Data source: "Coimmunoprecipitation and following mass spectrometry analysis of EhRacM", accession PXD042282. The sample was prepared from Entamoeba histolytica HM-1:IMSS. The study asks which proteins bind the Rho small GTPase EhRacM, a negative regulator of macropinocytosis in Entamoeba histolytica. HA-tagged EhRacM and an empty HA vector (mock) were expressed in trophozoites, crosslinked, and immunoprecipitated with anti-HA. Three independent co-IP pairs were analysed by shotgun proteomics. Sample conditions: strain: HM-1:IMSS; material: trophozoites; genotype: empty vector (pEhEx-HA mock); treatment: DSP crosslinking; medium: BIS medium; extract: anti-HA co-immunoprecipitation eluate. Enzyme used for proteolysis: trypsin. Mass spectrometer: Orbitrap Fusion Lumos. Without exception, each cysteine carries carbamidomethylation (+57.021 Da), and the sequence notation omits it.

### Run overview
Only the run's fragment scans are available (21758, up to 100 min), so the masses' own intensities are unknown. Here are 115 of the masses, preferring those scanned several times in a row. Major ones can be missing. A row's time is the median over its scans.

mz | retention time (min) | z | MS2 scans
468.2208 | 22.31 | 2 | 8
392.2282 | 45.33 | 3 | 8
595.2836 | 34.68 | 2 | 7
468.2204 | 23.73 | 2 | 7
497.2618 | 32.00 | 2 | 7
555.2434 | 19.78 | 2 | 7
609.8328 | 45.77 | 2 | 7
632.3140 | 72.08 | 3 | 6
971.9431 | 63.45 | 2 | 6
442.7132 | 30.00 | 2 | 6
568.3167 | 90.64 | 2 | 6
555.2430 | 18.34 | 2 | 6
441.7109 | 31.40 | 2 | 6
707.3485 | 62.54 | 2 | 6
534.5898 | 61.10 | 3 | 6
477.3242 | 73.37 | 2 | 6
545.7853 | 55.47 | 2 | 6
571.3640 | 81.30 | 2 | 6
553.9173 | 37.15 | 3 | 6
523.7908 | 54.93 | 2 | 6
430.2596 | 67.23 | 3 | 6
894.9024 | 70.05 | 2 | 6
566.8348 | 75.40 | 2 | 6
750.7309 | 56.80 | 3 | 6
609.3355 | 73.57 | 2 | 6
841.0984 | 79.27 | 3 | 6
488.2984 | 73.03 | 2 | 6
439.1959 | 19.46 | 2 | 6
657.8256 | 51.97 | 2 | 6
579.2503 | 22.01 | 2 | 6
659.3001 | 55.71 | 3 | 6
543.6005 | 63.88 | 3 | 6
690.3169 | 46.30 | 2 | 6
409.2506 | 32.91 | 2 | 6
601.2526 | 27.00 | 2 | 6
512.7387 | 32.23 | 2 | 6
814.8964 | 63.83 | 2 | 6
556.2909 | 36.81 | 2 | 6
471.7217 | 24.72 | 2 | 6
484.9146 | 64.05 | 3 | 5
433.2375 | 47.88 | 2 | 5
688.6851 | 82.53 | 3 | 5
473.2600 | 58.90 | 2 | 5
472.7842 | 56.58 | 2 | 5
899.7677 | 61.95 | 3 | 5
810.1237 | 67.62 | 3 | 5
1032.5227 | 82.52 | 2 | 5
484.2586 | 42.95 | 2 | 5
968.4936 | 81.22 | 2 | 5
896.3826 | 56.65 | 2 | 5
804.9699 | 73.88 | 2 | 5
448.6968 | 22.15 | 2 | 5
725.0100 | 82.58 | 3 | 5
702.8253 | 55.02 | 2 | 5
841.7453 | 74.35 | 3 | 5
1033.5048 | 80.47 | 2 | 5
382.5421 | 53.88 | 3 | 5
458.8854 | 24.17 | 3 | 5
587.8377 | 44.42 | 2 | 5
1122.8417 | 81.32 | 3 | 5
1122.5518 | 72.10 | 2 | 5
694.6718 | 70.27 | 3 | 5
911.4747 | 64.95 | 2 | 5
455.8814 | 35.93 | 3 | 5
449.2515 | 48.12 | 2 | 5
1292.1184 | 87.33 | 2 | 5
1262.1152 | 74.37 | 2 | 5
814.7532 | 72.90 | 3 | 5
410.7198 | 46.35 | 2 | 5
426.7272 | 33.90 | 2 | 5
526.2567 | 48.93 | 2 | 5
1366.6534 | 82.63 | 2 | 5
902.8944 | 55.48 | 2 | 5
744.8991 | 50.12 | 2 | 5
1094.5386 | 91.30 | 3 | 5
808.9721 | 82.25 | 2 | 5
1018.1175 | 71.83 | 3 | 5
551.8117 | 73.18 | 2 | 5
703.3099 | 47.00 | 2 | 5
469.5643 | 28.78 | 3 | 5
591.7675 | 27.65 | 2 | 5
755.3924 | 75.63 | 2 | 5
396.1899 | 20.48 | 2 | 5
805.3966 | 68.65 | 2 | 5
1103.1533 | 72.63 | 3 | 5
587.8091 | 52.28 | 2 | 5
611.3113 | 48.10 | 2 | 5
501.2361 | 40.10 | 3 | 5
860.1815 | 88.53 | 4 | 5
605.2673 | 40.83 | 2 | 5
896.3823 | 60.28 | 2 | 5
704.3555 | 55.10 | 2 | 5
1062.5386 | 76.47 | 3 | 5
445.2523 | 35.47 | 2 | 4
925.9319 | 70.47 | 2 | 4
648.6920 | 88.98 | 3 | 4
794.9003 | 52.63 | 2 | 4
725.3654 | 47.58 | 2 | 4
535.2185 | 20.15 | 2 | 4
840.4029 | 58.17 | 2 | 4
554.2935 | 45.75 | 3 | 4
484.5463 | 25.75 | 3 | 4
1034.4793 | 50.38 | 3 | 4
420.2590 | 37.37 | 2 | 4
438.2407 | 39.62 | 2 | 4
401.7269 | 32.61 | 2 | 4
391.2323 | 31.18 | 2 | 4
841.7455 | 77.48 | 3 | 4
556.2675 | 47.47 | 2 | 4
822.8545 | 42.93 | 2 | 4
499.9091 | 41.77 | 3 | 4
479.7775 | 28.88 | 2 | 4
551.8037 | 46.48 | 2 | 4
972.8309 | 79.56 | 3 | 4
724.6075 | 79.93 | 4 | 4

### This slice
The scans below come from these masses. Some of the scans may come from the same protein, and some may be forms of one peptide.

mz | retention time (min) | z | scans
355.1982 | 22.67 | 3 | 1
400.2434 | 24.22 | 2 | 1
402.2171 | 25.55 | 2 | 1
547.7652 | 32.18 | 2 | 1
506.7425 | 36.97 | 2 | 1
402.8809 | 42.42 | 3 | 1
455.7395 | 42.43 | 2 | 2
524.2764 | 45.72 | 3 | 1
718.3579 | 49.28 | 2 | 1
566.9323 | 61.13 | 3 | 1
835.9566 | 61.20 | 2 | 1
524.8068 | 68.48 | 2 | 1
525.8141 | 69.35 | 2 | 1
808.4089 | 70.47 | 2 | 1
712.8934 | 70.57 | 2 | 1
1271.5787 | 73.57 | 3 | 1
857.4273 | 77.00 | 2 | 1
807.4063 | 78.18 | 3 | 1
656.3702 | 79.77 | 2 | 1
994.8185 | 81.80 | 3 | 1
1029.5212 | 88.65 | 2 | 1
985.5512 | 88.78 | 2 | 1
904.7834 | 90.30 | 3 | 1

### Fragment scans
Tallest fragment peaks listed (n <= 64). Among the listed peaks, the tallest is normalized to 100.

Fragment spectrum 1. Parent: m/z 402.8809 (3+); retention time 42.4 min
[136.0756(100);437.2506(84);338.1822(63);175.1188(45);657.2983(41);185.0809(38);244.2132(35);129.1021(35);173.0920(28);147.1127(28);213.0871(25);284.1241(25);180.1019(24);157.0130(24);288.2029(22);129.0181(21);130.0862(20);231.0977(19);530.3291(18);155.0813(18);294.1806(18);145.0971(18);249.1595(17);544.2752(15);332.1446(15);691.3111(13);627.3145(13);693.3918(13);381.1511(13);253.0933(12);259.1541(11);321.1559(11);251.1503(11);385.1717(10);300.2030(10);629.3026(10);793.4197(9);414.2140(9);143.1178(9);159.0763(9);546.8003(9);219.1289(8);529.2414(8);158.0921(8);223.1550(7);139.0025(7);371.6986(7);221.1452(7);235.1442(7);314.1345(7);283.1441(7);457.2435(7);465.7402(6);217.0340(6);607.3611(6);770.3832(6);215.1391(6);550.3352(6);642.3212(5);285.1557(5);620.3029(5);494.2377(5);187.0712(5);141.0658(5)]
Proposed peptide: YLHDAGIVYR (99%)
Protein: non-specific serine/threonine protein kinase (EHI_138540, A0A8U0WPI4)
Fragment ions: {"175.1188": "y1", "338.1822": "y2", "437.2506": "y3", "219.1289": "y3²⁺", "550.3352": "y4", "607.3611": "y5", "793.4197": "y7", "465.7402": "y8²⁺", "414.2140": "b3", "529.2414": "b4", "657.2983": "b6", "770.3832": "b7", "158.0921": "y1-NH3", "321.1559": "y2-NH3", "249.1595": "a2", "629.3026": "a6", "381.1511": "int(HDAG)", "136.0756": "immonium Y"}

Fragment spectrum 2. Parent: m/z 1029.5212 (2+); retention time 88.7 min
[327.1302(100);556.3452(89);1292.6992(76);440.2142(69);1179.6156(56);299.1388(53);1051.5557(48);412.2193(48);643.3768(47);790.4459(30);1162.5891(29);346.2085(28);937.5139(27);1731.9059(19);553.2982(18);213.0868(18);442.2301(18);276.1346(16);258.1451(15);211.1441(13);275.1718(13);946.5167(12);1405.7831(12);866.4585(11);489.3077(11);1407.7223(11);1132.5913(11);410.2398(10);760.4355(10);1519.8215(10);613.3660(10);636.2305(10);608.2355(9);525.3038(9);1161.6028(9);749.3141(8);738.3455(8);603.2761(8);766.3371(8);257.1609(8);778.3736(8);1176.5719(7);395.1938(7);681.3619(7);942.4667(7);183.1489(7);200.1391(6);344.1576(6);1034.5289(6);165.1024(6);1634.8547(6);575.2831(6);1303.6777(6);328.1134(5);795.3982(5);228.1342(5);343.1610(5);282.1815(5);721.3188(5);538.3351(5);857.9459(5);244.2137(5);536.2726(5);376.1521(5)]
Proposed peptide: YYPDNIIQNFFSPLAQK (99%)
Protein: Importin beta family protein 3 (EHI_098340, C4LXB7)
Fragment ions: {"275.1718": "y2", "346.2085": "y3", "556.3452": "y5", "643.3768": "y6", "790.4459": "y7", "937.5139": "y8", "1051.5557": "y9", "1179.6156": "y10", "1292.6992": "y11", "1405.7831": "y12", "1519.8215": "y13", "1634.8547": "y14", "1731.9059": "y15", "866.4585": "y15²⁺", "327.1302": "b2", "766.3371": "b6", "257.1609": "y2-H2O", "258.1451": "y2-NH3", "1034.5289": "y9-NH3", "1161.6028": "y10-H2O", "1162.5891": "y10-NH3", "857.9459": "y15-NH3²⁺", "636.2305": "b5-NH3", "749.3141": "b6-NH3", "299.1388": "a2", "738.3455": "a6", "183.1489": "int(PL-CO)", "200.1391": "int(NI-CO)", "211.1441": "int(PL)", "213.0868": "int(PD)", "228.1342": "int(NI)", "282.1815": "int(PLA)", "343.1610": "int(DNI)", "376.1521": "int(YPD)", "410.2398": "int(PLAQ)", "440.2142": "int(PDNI)", "553.2982": "int(PDNII)"}

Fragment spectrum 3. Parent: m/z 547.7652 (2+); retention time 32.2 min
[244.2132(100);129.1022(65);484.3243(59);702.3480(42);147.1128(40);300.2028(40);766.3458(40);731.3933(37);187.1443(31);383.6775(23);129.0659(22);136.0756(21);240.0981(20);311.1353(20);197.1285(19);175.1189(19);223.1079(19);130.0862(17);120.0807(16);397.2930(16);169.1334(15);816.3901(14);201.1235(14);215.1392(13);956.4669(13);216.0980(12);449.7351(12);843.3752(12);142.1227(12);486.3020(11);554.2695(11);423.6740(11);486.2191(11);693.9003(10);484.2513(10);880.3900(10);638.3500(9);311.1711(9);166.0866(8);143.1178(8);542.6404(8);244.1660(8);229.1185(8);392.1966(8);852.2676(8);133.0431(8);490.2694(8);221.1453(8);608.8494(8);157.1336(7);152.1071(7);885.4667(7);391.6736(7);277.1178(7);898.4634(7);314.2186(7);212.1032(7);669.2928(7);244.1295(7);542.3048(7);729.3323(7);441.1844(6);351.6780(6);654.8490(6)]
Proposed peptide: LTNPDIM(ox)M(ox)K (99%)
Protein: non-specific serine/threonine protein kinase (EHI_138540, A0A8U0WPI4)
Fragment ions: {"147.1128": "y1", "441.1844": "y3", "554.2695": "y4", "669.2928": "y5", "766.3458": "y6", "383.6775": "y6²⁺", "880.3900": "y7", "215.1392": "b2", "129.1022": "y1-H2O", "130.0862": "y1-NH3", "490.2694": "y4-CH4SO", "702.3480": "y6-CH4SO", "351.6780": "y6-CH4SO²⁺", "816.3901": "y7-CH4SO", "197.1285": "b2-H2O", "311.1711": "b3-H2O", "187.1443": "a2"}

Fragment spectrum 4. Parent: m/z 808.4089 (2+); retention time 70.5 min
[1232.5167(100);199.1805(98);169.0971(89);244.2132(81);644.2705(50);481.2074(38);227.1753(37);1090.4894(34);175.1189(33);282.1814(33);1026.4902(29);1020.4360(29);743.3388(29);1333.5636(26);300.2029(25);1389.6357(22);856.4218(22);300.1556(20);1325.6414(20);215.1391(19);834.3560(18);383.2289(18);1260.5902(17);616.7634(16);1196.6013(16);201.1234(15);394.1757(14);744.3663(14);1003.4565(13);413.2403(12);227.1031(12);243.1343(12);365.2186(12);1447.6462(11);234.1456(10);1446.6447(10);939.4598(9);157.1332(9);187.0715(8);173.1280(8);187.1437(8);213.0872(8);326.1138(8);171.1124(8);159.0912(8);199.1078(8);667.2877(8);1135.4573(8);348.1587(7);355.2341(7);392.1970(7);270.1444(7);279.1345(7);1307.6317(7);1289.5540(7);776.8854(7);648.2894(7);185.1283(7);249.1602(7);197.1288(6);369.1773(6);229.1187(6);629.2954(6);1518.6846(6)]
Proposed peptide: LIEGLSM(ox)LVYSCSK (99%)
Protein: Importin beta family protein 3 (EHI_098340, C4LXB7)
Fragment ions: {"234.1456": "y2", "394.1757": "y3", "481.2074": "y4", "644.2705": "y5", "743.3388": "y6", "856.4218": "y7", "1003.4565": "y8", "1090.4894": "y9", "1260.5902": "y11", "1389.6357": "y12", "227.1753": "b2", "413.2403": "b4", "939.4598": "y8-CH4SO", "1026.4902": "y9-CH4SO", "1196.6013": "y11-CH4SO", "1325.6414": "y12-CH4SO", "199.1805": "a2", "300.1556": "int(IEG)", "348.1587": "int(LSM(ox))"}

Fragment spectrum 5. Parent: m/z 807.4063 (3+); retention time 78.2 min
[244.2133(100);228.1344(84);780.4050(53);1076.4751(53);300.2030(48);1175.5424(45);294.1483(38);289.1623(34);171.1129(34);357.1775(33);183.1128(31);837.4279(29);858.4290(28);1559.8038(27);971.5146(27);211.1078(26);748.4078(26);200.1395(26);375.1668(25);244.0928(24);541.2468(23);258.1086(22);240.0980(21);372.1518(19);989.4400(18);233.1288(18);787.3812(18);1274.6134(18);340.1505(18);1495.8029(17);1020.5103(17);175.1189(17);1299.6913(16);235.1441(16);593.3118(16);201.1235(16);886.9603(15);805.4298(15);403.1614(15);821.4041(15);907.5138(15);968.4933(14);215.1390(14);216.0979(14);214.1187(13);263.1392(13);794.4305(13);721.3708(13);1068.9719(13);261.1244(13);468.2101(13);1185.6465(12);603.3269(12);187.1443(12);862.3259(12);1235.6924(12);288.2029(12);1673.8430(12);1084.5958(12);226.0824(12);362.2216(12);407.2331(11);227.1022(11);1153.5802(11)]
Proposed peptide: LNEQYVNPYNTILHQWIM(ox)K (99%)
Protein: Importin beta family protein 3 (EHI_098340, C4LXB7)
Fragment ions: {"294.1483": "y2", "407.2331": "y3", "593.3118": "y4", "721.3708": "y5", "858.4290": "y6", "971.5146": "y7", "1084.5958": "y8", "1185.6465": "y9", "1299.6913": "y10", "1559.8038": "y12", "780.4050": "y12²⁺", "1673.8430": "y13", "837.4279": "y13²⁺", "886.9603": "y14²⁺", "968.4933": "y15²⁺", "228.1344": "b2", "357.1775": "b3", "794.4305": "y6-CH4SO", "907.5138": "y7-CH4SO", "1235.6924": "y10-CH4SO", "1495.8029": "y12-CH4SO", "748.4078": "y12-CH4SO²⁺", "805.4298": "y13-CH4SO²⁺", "211.1078": "b2-NH3", "340.1505": "b3-NH3", "468.2101": "b4-NH3", "200.1395": "a2", "372.1518": "int(NEQ)", "375.1668": "int(NPY)"}

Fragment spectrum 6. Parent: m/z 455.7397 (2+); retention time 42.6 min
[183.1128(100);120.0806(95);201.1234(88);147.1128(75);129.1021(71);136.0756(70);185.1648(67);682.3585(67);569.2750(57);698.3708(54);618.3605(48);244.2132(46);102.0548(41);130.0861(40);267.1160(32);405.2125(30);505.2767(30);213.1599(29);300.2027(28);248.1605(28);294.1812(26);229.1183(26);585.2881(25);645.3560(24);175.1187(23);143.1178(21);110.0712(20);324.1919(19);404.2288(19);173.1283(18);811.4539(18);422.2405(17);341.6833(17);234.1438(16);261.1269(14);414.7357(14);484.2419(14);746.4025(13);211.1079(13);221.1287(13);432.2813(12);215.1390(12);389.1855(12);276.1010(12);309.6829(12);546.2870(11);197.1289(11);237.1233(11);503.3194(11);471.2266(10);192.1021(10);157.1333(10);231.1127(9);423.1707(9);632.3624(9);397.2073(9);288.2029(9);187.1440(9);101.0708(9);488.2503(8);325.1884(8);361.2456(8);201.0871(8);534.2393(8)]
Proposed peptide: EVLM(ox)QFK (99%)
Protein: Importin beta family protein 3 (EHI_098340, C4LXB7)
Fragment ions: {"147.1128": "y1", "294.1812": "y2", "422.2405": "y3", "569.2750": "y4", "682.3585": "y5", "341.6833": "y5²⁺", "229.1183": "b2", "129.1021": "y1-H2O", "130.0861": "y1-NH3", "404.2288": "y3-H2O", "405.2125": "y3-NH3", "505.2767": "y4-CH4SO", "618.3605": "y5-CH4SO", "309.6829": "y5-CH4SO²⁺", "211.1079": "b2-H2O", "324.1919": "b3-H2O", "471.2266": "b4-H2O", "102.0548": "a1", "201.1234": "a2", "389.1855": "int(LM(ox)Q)", "423.1707": "int(M(ox)QF)", "488.2503": "int(VLM(ox)Q)", "101.0708": "immonium Q", "120.0806": "immonium F"}
Further peaks fit a co-eluting peptide: VLLTSYSK, 2+, precursor 455.77. Ions: b2 213.1599, y2 234.1438, y3 397.2073, y4 484.2419, y5 585.2881, y6 698.3708, y7 811.4539

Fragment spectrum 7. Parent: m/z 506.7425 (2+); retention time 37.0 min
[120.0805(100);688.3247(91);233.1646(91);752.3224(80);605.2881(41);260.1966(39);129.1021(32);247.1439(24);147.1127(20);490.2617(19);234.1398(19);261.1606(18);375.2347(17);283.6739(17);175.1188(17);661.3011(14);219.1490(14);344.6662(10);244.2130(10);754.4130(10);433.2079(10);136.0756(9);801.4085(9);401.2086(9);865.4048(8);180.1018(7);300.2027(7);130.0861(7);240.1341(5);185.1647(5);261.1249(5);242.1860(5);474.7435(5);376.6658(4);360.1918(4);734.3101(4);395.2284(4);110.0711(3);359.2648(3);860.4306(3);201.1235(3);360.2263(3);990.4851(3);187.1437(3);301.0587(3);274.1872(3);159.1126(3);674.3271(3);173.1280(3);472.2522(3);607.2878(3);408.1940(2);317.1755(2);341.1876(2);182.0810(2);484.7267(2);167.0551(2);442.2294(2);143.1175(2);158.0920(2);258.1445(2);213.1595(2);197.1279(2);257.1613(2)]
Proposed peptide: FIM(ox)DDTVR (99%)
Protein: Importin beta family protein 3 (EHI_098340, C4LXB7)
Fragment ions: {"175.1188": "y1", "274.1872": "y2", "375.2347": "y3", "490.2617": "y4", "605.2881": "y5", "752.3224": "y6", "376.6658": "y6²⁺", "865.4048": "y7", "433.2079": "y7²⁺", "261.1606": "b2", "408.1940": "b3", "158.0920": "y1-NH3", "257.1613": "y2-NH3", "472.2522": "y4-H2O", "688.3247": "y6-CH4SO", "734.3101": "y6-H2O", "344.6662": "y6-CH4SO²⁺", "801.4085": "y7-CH4SO", "401.2086": "y7-CH4SO²⁺", "233.1646": "a2", "474.7435": "prec-CH4SO²⁺", "173.1280": "int(TV-CO)", "201.1235": "int(TV)", "261.1249": "int(IM(ox))", "120.0805": "immonium F"}

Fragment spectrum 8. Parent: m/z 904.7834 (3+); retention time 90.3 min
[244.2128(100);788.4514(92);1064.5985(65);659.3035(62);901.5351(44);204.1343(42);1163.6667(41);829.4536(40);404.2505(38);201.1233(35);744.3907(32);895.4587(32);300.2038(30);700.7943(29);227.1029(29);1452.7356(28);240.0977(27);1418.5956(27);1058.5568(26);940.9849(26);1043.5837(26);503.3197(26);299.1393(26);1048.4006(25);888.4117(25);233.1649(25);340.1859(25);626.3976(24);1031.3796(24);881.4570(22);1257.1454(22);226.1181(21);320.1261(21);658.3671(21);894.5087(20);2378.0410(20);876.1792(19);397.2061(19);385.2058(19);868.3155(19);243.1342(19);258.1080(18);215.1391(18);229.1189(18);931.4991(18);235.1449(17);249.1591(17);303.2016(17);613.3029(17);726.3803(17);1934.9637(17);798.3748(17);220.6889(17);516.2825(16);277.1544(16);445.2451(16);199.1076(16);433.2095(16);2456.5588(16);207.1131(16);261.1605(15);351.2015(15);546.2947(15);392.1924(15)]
Proposed peptide: YYNSGNADYISTSIVYIGDLVTVGK (90%)
Protein: Importin beta family protein 3 (EHI_098340, C4LXB7)
Fragment ions: {"204.1343": "y2", "303.2016": "y3", "404.2505": "y4", "503.3197": "y5", "788.4514": "y8", "901.5351": "y9", "1064.5985": "y10", "1163.6667": "y11", "1048.4006": "b9", "868.3155": "b8-NH3", "1031.3796": "b9-NH3", "1418.5956": "b13-H2O", "299.1393": "a2", "385.2058": "int(GDLV)"}

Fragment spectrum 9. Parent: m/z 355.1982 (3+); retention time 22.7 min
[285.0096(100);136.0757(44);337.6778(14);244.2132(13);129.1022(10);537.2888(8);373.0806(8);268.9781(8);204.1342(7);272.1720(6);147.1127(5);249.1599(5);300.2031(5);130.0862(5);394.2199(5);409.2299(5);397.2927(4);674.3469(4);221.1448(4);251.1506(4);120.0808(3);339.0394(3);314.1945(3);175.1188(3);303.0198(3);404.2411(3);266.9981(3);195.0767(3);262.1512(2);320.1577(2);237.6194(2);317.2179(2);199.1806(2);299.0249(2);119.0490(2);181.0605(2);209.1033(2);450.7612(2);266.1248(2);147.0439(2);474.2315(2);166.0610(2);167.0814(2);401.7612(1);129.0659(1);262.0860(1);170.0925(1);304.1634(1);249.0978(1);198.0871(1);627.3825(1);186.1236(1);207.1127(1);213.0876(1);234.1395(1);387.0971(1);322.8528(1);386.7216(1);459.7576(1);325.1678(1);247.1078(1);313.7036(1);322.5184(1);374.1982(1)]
Proposed peptide: YLLHQHPR (99%)
Protein: Importin beta family protein 3 (EHI_098340, C4LXB7)
Fragment ions: {"175.1188": "y1", "272.1720": "y2", "409.2299": "y3", "537.2888": "y4", "674.3469": "y5", "337.6778": "y5²⁺", "394.2199": "y6²⁺", "450.7612": "y7²⁺", "249.1599": "a2", "136.0757": "immonium Y"}

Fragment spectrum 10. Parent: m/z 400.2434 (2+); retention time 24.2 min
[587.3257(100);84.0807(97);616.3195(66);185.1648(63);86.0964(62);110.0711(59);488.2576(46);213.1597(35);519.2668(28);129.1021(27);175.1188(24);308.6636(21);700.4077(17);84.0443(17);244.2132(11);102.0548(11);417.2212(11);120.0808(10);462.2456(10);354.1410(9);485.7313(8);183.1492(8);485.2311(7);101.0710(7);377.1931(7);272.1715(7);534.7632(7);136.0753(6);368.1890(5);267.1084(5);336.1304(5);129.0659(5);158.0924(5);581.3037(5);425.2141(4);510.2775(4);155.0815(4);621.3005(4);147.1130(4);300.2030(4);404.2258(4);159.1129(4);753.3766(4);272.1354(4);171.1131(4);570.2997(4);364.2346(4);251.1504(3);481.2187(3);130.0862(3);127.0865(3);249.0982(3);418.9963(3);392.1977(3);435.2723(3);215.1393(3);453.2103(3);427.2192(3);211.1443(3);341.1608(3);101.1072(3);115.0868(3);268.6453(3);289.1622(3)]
Proposed peptide: VLVAQNR (99%)
Protein: Importin beta family protein 3 (EHI_098340, C4LXB7)
Fragment ions: {"175.1188": "y1", "289.1622": "y2", "417.2212": "y3", "488.2576": "y4", "587.3257": "y5", "700.4077": "y6", "213.1597": "b2", "158.0924": "y1-NH3", "272.1354": "y2-NH3", "570.2997": "y5-NH3", "185.1648": "a2", "171.1131": "int(VA)", "84.0443": "immonium Q-NH3", "86.0964": "immonium L/I", "101.0710": "immonium Q"}
Further peaks fit a co-eluting peptide: KVSEHPGWTR, 3+, precursor 399.54. Ions: y3 462.2456, y4 519.2668, b5 581.3037, y5 616.3195, y6 753.3766

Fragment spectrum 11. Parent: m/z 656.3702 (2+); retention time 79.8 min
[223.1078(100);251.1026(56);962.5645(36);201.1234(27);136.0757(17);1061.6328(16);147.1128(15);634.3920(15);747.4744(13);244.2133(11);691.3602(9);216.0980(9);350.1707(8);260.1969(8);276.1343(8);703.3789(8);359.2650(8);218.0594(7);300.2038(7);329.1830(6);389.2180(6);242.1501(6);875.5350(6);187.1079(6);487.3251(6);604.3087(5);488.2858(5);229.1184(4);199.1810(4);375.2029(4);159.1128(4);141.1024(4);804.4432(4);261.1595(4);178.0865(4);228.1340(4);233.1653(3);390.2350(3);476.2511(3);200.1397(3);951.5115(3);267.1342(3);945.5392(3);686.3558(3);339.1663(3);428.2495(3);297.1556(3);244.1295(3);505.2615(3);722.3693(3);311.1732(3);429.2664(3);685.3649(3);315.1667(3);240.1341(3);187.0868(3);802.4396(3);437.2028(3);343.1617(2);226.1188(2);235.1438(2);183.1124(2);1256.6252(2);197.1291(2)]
Proposed peptide: SYVSQIFQVIK (99%)
Protein: Importin beta family protein 3 (EHI_098340, C4LXB7)
Fragment ions: {"147.1128": "y1", "260.1969": "y2", "359.2650": "y3", "487.3251": "y4", "634.3920": "y5", "747.4744": "y6", "875.5350": "y7", "962.5645": "y8", "1061.6328": "y9", "251.1026": "b2", "350.1707": "b3", "437.2028": "b4", "945.5392": "y8-NH3", "223.1078": "a2", "159.1128": "int(VS-CO)", "187.1079": "int(VS)", "200.1397": "int(QV-CO)", "216.0980": "int(SQ)", "228.1340": "int(QV)", "233.1653": "int(IF-CO)", "242.1501": "int(QI)", "261.1595": "int(IF)", "276.1343": "int(FQ)", "297.1556": "int(VSQ-H2O)", "311.1732": "int(SQI-H2O)", "315.1667": "int(VSQ)", "329.1830": "int(SQI)", "375.2029": "int(FQV)", "389.2180": "int(QIF)", "428.2495": "int(VSQI)", "476.2511": "int(SQIF)", "488.2858": "int(IFQV)", "136.0757": "immonium Y"}

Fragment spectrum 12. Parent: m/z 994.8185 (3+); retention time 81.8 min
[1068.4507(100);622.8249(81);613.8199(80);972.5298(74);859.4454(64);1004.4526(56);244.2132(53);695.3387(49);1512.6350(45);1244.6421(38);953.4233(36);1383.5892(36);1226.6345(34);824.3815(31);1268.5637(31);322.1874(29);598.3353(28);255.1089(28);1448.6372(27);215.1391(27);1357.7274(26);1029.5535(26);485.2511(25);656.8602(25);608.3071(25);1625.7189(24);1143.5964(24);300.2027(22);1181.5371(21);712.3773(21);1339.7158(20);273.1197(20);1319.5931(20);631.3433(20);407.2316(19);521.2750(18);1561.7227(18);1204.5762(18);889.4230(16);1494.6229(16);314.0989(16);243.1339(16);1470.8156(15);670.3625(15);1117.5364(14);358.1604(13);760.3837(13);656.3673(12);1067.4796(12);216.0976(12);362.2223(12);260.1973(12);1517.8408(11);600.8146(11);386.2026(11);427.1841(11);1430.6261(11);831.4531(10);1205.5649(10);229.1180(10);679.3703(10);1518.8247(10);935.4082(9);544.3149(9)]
Proposed peptide: LAHYINFIGNTLIEDSIDEESSNM(ox)LK (99%)
Protein: Importin beta family protein 3 (EHI_098340, C4LXB7)
Fragment ions: {"260.1973": "y2", "407.2316": "y3", "521.2750": "y4", "608.3071": "y5", "695.3387": "y6", "824.3815": "y7", "953.4233": "y8", "1068.4507": "y9", "1181.5371": "y10", "1268.5637": "y11", "1383.5892": "y12", "1512.6350": "y13", "1625.7189": "y14", "322.1874": "b3", "485.2511": "b4", "598.3353": "b5", "712.3773": "b6", "859.4454": "b7", "972.5298": "b8", "1029.5535": "b9", "1143.5964": "b10", "1244.6421": "b11", "622.8249": "b11²⁺", "1357.7274": "b12", "679.3703": "b12²⁺", "1470.8156": "b13", "631.3433": "y6-CH4SO", "760.3837": "y7-CH4SO", "889.4230": "y8-CH4SO", "935.4082": "y8-H2O", "1004.4526": "y9-CH4SO", "1117.5364": "y10-CH4SO", "1204.5762": "y11-CH4SO", "1319.5931": "y12-CH4SO", "1448.6372": "y13-CH4SO", "1494.6229": "y13-H2O", "1561.7227": "y14-CH4SO", "1226.6345": "b11-H2O", "613.8199": "b11-H2O²⁺", "1339.7158": "b12-H2O", "670.3625": "b12-H2O²⁺", "831.4531": "a7", "215.1391": "int(TL)", "216.0976": "int(NT)", "229.1180": "int(ID)", "243.1339": "int(IE)", "255.1089": "int(GNT-H2O)", "273.1197": "int(GNT)", "358.1604": "int(IED)", "386.2026": "int(IGNT)"}

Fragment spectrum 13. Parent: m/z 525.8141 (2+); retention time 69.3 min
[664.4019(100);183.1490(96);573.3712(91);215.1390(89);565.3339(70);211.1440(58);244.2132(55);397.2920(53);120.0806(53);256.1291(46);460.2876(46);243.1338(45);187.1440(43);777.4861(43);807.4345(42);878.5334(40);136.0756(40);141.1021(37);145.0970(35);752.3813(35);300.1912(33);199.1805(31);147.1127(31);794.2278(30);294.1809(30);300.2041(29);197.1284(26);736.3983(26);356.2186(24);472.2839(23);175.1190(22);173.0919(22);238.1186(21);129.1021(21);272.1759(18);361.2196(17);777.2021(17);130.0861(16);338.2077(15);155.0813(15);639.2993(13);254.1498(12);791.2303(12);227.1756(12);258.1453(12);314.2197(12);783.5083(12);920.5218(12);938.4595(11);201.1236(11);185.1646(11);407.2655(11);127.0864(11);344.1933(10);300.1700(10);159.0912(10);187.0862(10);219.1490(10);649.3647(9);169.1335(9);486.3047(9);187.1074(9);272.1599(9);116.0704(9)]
Proposed peptide: ATTLVGTLFK (99%)
Protein: Importin beta family protein 3 (EHI_098340, C4LXB7)
Fragment ions: {"147.1127": "y1", "294.1809": "y2", "407.2655": "y3", "565.3339": "y5", "664.4019": "y6", "777.4861": "y7", "878.5334": "y8", "173.0919": "b2", "129.1021": "y1-H2O", "130.0861": "y1-NH3", "155.0813": "b2-H2O", "256.1291": "b3-H2O", "145.0970": "a2", "254.1498": "int(GTL-H2O)", "258.1453": "int(VGT)", "272.1599": "int(GTL)", "120.0806": "immonium F"}

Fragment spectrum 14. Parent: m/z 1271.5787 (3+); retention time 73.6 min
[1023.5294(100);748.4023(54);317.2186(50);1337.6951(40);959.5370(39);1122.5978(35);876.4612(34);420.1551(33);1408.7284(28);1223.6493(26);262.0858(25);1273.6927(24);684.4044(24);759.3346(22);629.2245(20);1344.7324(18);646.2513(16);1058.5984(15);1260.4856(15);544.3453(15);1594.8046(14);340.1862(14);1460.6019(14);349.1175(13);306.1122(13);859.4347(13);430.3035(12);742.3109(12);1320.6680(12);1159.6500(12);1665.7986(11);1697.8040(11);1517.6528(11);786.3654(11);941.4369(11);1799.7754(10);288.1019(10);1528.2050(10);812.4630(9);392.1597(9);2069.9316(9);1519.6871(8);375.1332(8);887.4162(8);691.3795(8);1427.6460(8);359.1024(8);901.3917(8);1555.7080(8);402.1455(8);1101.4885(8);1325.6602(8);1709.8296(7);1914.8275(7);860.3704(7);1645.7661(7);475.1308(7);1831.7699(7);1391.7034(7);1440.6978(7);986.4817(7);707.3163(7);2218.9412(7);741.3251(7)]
Proposed peptide: ASM(ox)NPEITVGDKEEQVDDEDWANTVFQGM(ox)NIGIK (99%)
Protein: Importin beta family protein 3 (EHI_098340, C4LXB7)
Fragment ions: {"317.2186": "y3", "430.3035": "y4", "544.3453": "y5", "691.3795": "y6", "748.4023": "y7", "876.4612": "y8", "1023.5294": "y9", "1122.5978": "y10", "1223.6493": "y11", "1337.6951": "y12", "1408.7284": "y13", "1594.8046": "y14", "1709.8296": "y15", "1427.6460": "y25²⁺", "306.1122": "b3", "420.1551": "b4", "646.2513": "b6", "759.3346": "b7", "2218.9412": "b20", "684.4044": "y7-CH4SO", "812.4630": "y8-CH4SO", "859.4347": "y8-NH3", "959.5370": "y9-CH4SO", "1058.5984": "y10-CH4SO", "1159.6500": "y11-CH4SO", "1273.6927": "y12-CH4SO", "1320.6680": "y12-NH3", "1344.7324": "y13-CH4SO", "1391.7034": "y13-NH3", "288.1019": "b3-H2O", "402.1455": "b4-H2O", "629.2245": "b6-NH3", "741.3251": "b7-H2O", "742.3109": "b7-NH3", "941.4369": "b9-H2O", "392.1597": "a4", "262.0858": "int(M(ox)N)", "340.1862": "int(PEI)", "349.1175": "int(SM(ox)N)", "475.1308": "int(DDED)"}

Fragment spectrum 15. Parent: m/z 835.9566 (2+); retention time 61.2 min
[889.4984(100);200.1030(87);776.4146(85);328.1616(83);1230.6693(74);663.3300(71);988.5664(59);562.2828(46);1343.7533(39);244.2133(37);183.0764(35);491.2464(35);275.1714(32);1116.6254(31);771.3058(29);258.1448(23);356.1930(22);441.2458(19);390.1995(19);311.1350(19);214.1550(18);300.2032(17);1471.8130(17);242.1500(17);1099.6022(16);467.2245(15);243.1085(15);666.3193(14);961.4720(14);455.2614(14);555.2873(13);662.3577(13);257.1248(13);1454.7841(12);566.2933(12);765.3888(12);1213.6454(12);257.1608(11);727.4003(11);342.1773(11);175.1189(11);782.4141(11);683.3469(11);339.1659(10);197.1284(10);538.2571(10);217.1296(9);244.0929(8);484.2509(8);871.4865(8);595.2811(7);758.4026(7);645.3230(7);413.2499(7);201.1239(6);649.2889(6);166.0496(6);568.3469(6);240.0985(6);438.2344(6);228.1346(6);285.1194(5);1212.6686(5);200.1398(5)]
Proposed peptide: AQQLNQVILTATDQK (99%)
Protein: Importin beta family protein 3 (EHI_098340, C4LXB7)
Fragment ions: {"275.1714": "y2", "390.1995": "y3", "491.2464": "y4", "562.2828": "y5", "663.3300": "y6", "776.4146": "y7", "889.4984": "y8", "988.5664": "y9", "1116.6254": "y10", "1230.6693": "y11", "1343.7533": "y12", "1471.8130": "y13", "200.1030": "b2", "328.1616": "b3", "441.2458": "b4", "555.2873": "b5", "683.3469": "b6", "782.4141": "b7", "257.1608": "y2-H2O", "258.1448": "y2-NH3", "645.3230": "y6-H2O", "758.4026": "y7-H2O", "871.4865": "y8-H2O", "1099.6022": "y10-NH3", "1212.6686": "y11-H2O", "1213.6454": "y11-NH3", "1454.7841": "y13-NH3", "727.4003": "y13-H2O²⁺", "183.0764": "b2-NH3", "311.1350": "b3-NH3", "538.2571": "b5-NH3", "666.3193": "b6-NH3", "765.3888": "b7-NH3", "413.2499": "a4", "200.1398": "int(LN-CO)", "214.1550": "int(QL-CO)", "228.1346": "int(LN)", "242.1500": "int(QL)", "243.1085": "int(NQ)", "244.0929": "int(DQ)", "257.1248": "int(QQ)", "342.1773": "int(NQV)", "356.1930": "int(QLN)", "455.2614": "int(LNQV)", "484.2509": "int(QQLN)"}

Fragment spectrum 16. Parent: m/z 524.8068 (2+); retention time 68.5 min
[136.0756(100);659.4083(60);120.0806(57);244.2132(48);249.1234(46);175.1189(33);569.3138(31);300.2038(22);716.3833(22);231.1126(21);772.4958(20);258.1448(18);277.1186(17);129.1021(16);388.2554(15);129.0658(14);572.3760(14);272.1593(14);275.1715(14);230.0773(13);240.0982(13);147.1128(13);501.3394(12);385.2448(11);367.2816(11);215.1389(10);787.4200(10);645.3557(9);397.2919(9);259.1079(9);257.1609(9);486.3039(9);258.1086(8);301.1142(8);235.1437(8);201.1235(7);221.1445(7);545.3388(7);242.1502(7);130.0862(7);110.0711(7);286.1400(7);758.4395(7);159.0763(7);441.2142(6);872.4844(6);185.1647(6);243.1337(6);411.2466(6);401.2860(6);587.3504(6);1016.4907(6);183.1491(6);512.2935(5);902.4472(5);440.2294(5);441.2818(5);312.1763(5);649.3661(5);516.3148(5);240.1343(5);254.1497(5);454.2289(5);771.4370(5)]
Proposed peptide: EFISALLQK (99%)
Protein: non-specific serine/threonine protein kinase (EHI_138540, A0A8U0WPI4)
Fragment ions: {"147.1128": "y1", "275.1715": "y2", "388.2554": "y3", "501.3394": "y4", "572.3760": "y5", "659.4083": "y6", "772.4958": "y7", "277.1186": "b2", "129.1021": "y1-H2O", "130.0862": "y1-NH3", "257.1609": "y2-H2O", "258.1448": "y2-NH3", "259.1079": "b2-H2O", "249.1234": "a2", "254.1497": "int(ISA-H2O)", "272.1593": "int(ISA)", "385.2448": "int(ISAL)", "120.0806": "immonium F"}

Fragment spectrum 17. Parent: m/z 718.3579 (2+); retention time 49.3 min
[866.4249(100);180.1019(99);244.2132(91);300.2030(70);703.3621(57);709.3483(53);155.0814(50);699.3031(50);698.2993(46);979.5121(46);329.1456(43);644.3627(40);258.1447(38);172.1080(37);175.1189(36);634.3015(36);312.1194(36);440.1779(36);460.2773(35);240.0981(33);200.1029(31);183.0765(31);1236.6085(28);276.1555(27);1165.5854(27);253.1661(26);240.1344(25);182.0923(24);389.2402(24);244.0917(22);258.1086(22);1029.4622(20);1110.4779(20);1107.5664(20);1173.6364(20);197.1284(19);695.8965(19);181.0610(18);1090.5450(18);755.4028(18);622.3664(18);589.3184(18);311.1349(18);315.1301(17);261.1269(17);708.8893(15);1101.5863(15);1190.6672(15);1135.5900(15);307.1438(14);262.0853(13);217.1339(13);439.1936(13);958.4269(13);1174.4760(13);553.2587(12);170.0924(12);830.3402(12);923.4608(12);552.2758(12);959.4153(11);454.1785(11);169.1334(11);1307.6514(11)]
Proposed peptide: QAEQLYNEALEK (99%)
Protein: Importin beta family protein 3 (EHI_098340, C4LXB7)
Fragment ions: {"276.1555": "y2", "389.2402": "y3", "460.2773": "y4", "589.3184": "y5", "703.3621": "y6", "866.4249": "y7", "979.5121": "y8", "1107.5664": "y9", "1236.6085": "y10", "1307.6514": "y11", "200.1029": "b2", "329.1456": "b3", "258.1447": "y2-H2O", "1090.5450": "y9-NH3", "182.0923": "b2-H2O", "183.0765": "b2-NH3", "311.1349": "b3-H2O", "312.1194": "b3-NH3", "439.1936": "b4-H2O", "440.1779": "b4-NH3", "552.2758": "b5-H2O", "553.2587": "b5-NH3", "958.4269": "b8-H2O", "959.4153": "b8-NH3", "1029.4622": "b9-H2O", "172.1080": "a2", "709.3483": "prec-H2O²⁺", "240.0981": "int(EQ-H2O)", "244.0917": "int(NE)", "258.1086": "int(EQ)", "315.1301": "int(NEA)"}

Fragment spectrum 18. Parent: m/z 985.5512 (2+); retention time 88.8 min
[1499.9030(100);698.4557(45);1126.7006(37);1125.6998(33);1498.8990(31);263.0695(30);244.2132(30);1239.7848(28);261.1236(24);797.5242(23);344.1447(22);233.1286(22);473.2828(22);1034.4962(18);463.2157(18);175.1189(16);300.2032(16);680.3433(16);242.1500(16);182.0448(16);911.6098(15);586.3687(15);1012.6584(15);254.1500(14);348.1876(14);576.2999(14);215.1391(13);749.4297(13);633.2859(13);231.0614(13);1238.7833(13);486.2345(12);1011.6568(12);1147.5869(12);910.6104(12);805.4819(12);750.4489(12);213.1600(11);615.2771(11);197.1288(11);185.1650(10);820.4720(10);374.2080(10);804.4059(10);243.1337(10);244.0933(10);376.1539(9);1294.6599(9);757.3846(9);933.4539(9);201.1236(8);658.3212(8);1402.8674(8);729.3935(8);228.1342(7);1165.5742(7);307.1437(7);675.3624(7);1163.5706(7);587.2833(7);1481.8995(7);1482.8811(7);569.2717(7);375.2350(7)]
Proposed peptide: DDIQPYLNTIVPIIISR (99%)
Protein: Importin beta family protein 3 (EHI_098340, C4LXB7)
Fragment ions: {"175.1189": "y1", "375.2350": "y3", "698.4557": "y6", "797.5242": "y7", "910.6104": "y8", "1011.6568": "y9", "1125.6998": "y10", "1238.7833": "y11", "1498.8990": "y13", "231.0614": "b2", "344.1447": "b3", "374.2080": "int(PYL)", "1012.6584": "y9 iso1", "1126.7006": "y10 iso1"}

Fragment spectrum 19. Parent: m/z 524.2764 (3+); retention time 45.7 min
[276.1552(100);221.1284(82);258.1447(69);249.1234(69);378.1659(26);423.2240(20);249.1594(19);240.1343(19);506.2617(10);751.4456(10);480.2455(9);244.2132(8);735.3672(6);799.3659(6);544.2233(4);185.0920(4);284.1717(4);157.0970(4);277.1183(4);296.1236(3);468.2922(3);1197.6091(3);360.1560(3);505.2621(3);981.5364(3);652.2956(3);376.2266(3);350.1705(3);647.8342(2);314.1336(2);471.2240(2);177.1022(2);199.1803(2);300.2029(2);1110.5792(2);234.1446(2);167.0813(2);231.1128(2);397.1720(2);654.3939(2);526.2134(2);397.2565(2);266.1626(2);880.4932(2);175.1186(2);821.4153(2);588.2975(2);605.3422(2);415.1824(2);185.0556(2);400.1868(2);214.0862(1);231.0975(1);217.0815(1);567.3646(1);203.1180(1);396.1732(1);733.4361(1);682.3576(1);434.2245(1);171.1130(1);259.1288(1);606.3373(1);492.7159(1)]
Proposed peptide: YIPSETEPSVALHK (90%)
Protein: Importin beta family protein 3 (EHI_098340, C4LXB7)
Fragment ions: {"284.1717": "y2", "397.2565": "y3", "468.2922": "y4", "567.3646": "y5", "654.3939": "y6", "751.4456": "y7", "376.2266": "y7²⁺", "880.4932": "y8", "981.5364": "y9", "1110.5792": "y10", "1197.6091": "y11", "647.8342": "y12²⁺", "266.1626": "y2-H2O", "733.4361": "y7-H2O", "249.1594": "a2"}

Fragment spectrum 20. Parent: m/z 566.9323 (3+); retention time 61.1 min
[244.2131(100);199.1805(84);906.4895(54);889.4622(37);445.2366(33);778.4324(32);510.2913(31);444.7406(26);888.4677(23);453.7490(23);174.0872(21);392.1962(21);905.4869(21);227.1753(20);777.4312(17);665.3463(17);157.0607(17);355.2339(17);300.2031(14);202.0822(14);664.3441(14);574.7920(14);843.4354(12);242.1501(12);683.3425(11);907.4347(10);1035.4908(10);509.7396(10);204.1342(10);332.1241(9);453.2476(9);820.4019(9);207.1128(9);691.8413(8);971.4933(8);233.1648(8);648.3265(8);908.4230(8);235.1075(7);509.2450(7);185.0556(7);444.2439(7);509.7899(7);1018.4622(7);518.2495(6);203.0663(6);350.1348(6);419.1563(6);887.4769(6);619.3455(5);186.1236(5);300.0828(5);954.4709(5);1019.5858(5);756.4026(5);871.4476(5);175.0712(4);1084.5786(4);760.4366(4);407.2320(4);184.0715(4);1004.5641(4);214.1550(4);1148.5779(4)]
Proposed peptide: NSDSFIQSHFEM(ox)LK (99%)
Protein: Importin beta family protein 3 (EHI_098340, C4LXB7)
Fragment ions: {"407.2320": "y3", "683.3425": "y5", "820.4019": "y6", "907.4347": "y7", "1035.4908": "y8", "518.2495": "y8²⁺", "1148.5779": "y9", "574.7920": "y9²⁺", "648.3265": "y10²⁺", "691.8413": "y11²⁺", "202.0822": "b2", "619.3455": "y5-CH4SO", "756.4026": "y6-CH4SO", "843.4354": "y7-CH4SO", "971.4933": "y8-CH4SO", "1018.4622": "y8-NH3", "509.2450": "y8-H2O²⁺", "509.7396": "y8-NH3²⁺", "1084.5786": "y9-CH4SO", "184.0715": "b2-H2O", "185.0556": "b2-NH3", "300.0828": "b3-NH3", "174.0872": "a2"}

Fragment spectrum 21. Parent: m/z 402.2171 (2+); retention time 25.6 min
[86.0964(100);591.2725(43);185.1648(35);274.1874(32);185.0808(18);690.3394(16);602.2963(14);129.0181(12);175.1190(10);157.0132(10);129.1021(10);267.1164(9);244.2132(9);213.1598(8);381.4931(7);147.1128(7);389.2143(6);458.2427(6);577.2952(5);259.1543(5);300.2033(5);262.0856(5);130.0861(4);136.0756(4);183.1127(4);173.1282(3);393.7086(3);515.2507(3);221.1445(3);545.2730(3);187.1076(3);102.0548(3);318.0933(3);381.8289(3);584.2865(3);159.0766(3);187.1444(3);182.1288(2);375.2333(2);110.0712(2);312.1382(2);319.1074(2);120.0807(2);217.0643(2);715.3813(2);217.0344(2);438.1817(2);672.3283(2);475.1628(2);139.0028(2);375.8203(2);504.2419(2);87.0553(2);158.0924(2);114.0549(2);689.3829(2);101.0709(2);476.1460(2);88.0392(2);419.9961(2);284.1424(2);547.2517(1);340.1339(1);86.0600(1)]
Proposed peptide: IVSDDVR (99%)
Protein: non-specific serine/threonine protein kinase (EHI_138540, A0A8U0WPI4)
Fragment ions: {"175.1190": "y1", "274.1874": "y2", "389.2143": "y3", "504.2419": "y4", "591.2725": "y5", "690.3394": "y6", "213.1598": "b2", "158.0924": "y1-NH3", "672.3283": "y6-H2O", "185.1648": "a2", "187.1076": "int(VS)", "318.0933": "int(SDD)", "86.0964": "immonium L/I", "88.0392": "immonium D"}

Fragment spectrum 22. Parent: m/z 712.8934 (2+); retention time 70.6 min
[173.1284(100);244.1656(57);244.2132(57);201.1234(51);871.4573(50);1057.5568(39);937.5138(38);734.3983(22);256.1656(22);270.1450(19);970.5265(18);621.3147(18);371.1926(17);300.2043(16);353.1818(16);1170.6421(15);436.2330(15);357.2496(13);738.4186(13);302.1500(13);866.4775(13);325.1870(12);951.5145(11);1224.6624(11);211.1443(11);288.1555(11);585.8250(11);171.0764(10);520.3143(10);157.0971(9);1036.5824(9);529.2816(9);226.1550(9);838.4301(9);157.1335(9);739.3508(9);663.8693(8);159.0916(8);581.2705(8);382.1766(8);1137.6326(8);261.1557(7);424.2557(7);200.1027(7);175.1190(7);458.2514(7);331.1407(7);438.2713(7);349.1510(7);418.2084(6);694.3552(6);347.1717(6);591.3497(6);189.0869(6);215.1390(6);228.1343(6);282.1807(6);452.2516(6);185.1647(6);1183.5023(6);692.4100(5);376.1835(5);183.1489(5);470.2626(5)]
Proposed peptide: SLSTVAQFAYLPK (99%)
Protein: Importin beta family protein 3 (EHI_098340, C4LXB7)
Fragment ions: {"244.1656": "y2", "357.2496": "y3", "520.3143": "y4", "591.3497": "y5", "738.4186": "y6", "866.4775": "y7", "937.5138": "y8", "1036.5824": "y9", "1137.6326": "y10", "1224.6624": "y11", "201.1234": "b2", "288.1555": "b3", "226.1550": "y2-H2O", "270.1450": "b3-H2O", "371.1926": "b4-H2O", "470.2626": "b5-H2O", "173.1284": "a2", "171.0764": "int(ST-H2O)", "183.1489": "int(LP-CO)", "189.0869": "int(ST)", "200.1027": "int(AQ)", "211.1443": "int(LP)", "347.1717": "int(AQF)", "382.1766": "int(FAY)", "418.2084": "int(AQFA)"}

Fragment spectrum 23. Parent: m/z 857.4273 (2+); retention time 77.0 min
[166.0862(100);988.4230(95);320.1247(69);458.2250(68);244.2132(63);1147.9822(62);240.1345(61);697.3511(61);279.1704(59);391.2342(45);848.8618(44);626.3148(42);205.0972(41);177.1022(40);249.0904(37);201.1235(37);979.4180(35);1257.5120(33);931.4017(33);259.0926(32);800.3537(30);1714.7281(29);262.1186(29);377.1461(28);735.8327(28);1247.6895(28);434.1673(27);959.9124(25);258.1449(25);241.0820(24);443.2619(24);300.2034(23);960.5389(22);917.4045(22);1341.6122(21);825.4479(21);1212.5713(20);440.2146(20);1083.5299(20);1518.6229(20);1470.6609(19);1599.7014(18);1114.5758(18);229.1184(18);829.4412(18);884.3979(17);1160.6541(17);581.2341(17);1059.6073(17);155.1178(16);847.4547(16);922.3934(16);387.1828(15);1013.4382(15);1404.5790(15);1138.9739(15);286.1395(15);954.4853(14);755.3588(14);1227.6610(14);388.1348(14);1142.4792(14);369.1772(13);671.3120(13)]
Proposed peptide: M(ox)TAM(ox)STVLDIVEPFK (90%)
Protein: Importin beta family protein 3 (EHI_098340, C4LXB7)
Fragment ions: {"391.2342": "y3", "847.4547": "y7", "960.5389": "y8", "1059.6073": "y9", "1160.6541": "y10", "1247.6895": "y11", "249.0904": "b2", "320.1247": "b3", "829.4412": "y7-H2O"}

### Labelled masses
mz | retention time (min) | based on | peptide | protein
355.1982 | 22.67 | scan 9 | YLLHQHPR | Importin beta family protein 3 (C4LXB7)
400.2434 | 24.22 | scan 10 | VLVAQNR | Importin beta family protein 3 (C4LXB7)
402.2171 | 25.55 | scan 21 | IVSDDVR | non-specific serine/threonine protein kinase (A0A8U0WPI4)
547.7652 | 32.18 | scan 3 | LTNPDIM(ox)M(ox)K | non-specific serine/threonine protein kinase (A0A8U0WPI4)
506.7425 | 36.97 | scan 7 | FIM(ox)DDTVR | Importin beta family protein 3 (C4LXB7)
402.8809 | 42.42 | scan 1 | YLHDAGIVYR | non-specific serine/threonine protein kinase (A0A8U0WPI4)
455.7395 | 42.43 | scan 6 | EVLM(ox)QFK | Importin beta family protein 3 (C4LXB7)
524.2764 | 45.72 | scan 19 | YIPSETEPSVALHK | Importin beta family protein 3 (C4LXB7)
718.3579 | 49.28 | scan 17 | QAEQLYNEALEK | Importin beta family protein 3 (C4LXB7)
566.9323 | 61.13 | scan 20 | NSDSFIQSHFEM(ox)LK | Importin beta family protein 3 (C4LXB7)
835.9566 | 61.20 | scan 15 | AQQLNQVILTATDQK | Importin beta family protein 3 (C4LXB7)
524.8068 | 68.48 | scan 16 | EFISALLQK | non-specific serine/threonine protein kinase (A0A8U0WPI4)
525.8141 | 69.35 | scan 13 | ATTLVGTLFK | Importin beta family protein 3 (C4LXB7)
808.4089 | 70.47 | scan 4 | LIEGLSM(ox)LVYSCSK | Importin beta family protein 3 (C4LXB7)
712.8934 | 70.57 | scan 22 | SLSTVAQFAYLPK | Importin beta family protein 3 (C4LXB7)
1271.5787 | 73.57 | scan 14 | ASM(ox)NPEITVGDKEEQVDDEDWANTVFQGM(ox)NIGIK | Importin beta family protein 3 (C4LXB7)
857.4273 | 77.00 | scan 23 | M(ox)TAM(ox)STVLDIVEPFK | Importin beta family protein 3 (C4LXB7)
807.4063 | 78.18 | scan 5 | LNEQYVNPYNTILHQWIM(ox)K | Importin beta family protein 3 (C4LXB7)
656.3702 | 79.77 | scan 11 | SYVSQIFQVIK | Importin beta family protein 3 (C4LXB7)
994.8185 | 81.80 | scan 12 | LAHYINFIGNTLIEDSIDEESSNM(ox)LK | Importin beta family protein 3 (C4LXB7)
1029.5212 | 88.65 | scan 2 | YYPDNIIQNFFSPLAQK | Importin beta family protein 3 (C4LXB7)
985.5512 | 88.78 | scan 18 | DDIQPYLNTIVPIIISR | Importin beta family protein 3 (C4LXB7)
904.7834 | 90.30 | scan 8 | YYNSGNADYISTSIVYIGDLVTVGK | Importin beta family protein 3 (C4LXB7)

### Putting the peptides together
- Scans 1, 3, 16 and 21: 4 peptides of non-specific serine/threonine protein kinase (EHI_138540, A0A8U0WPI4). These scans cover residues 261-270, 358-364, 375-383 and 389-397 of its 466 residues.
- Scans 2, 4, 5, 6, 7, 8, 9, 10, 11, 12, 13, 14, 15, 17, 18, 19, 20, 22 and 23: 19 peptides of Importin beta family protein 3 (EHI_098340, C4LXB7). These scans cover residues 20-45, 236-248, 277-291, 399-406, 428-438, 527-541, 553-566, 611-661, 702-709, 712-721, 726-732, 755-768, 852-895, 932-948 and 1031-1063 of its 1097 residues.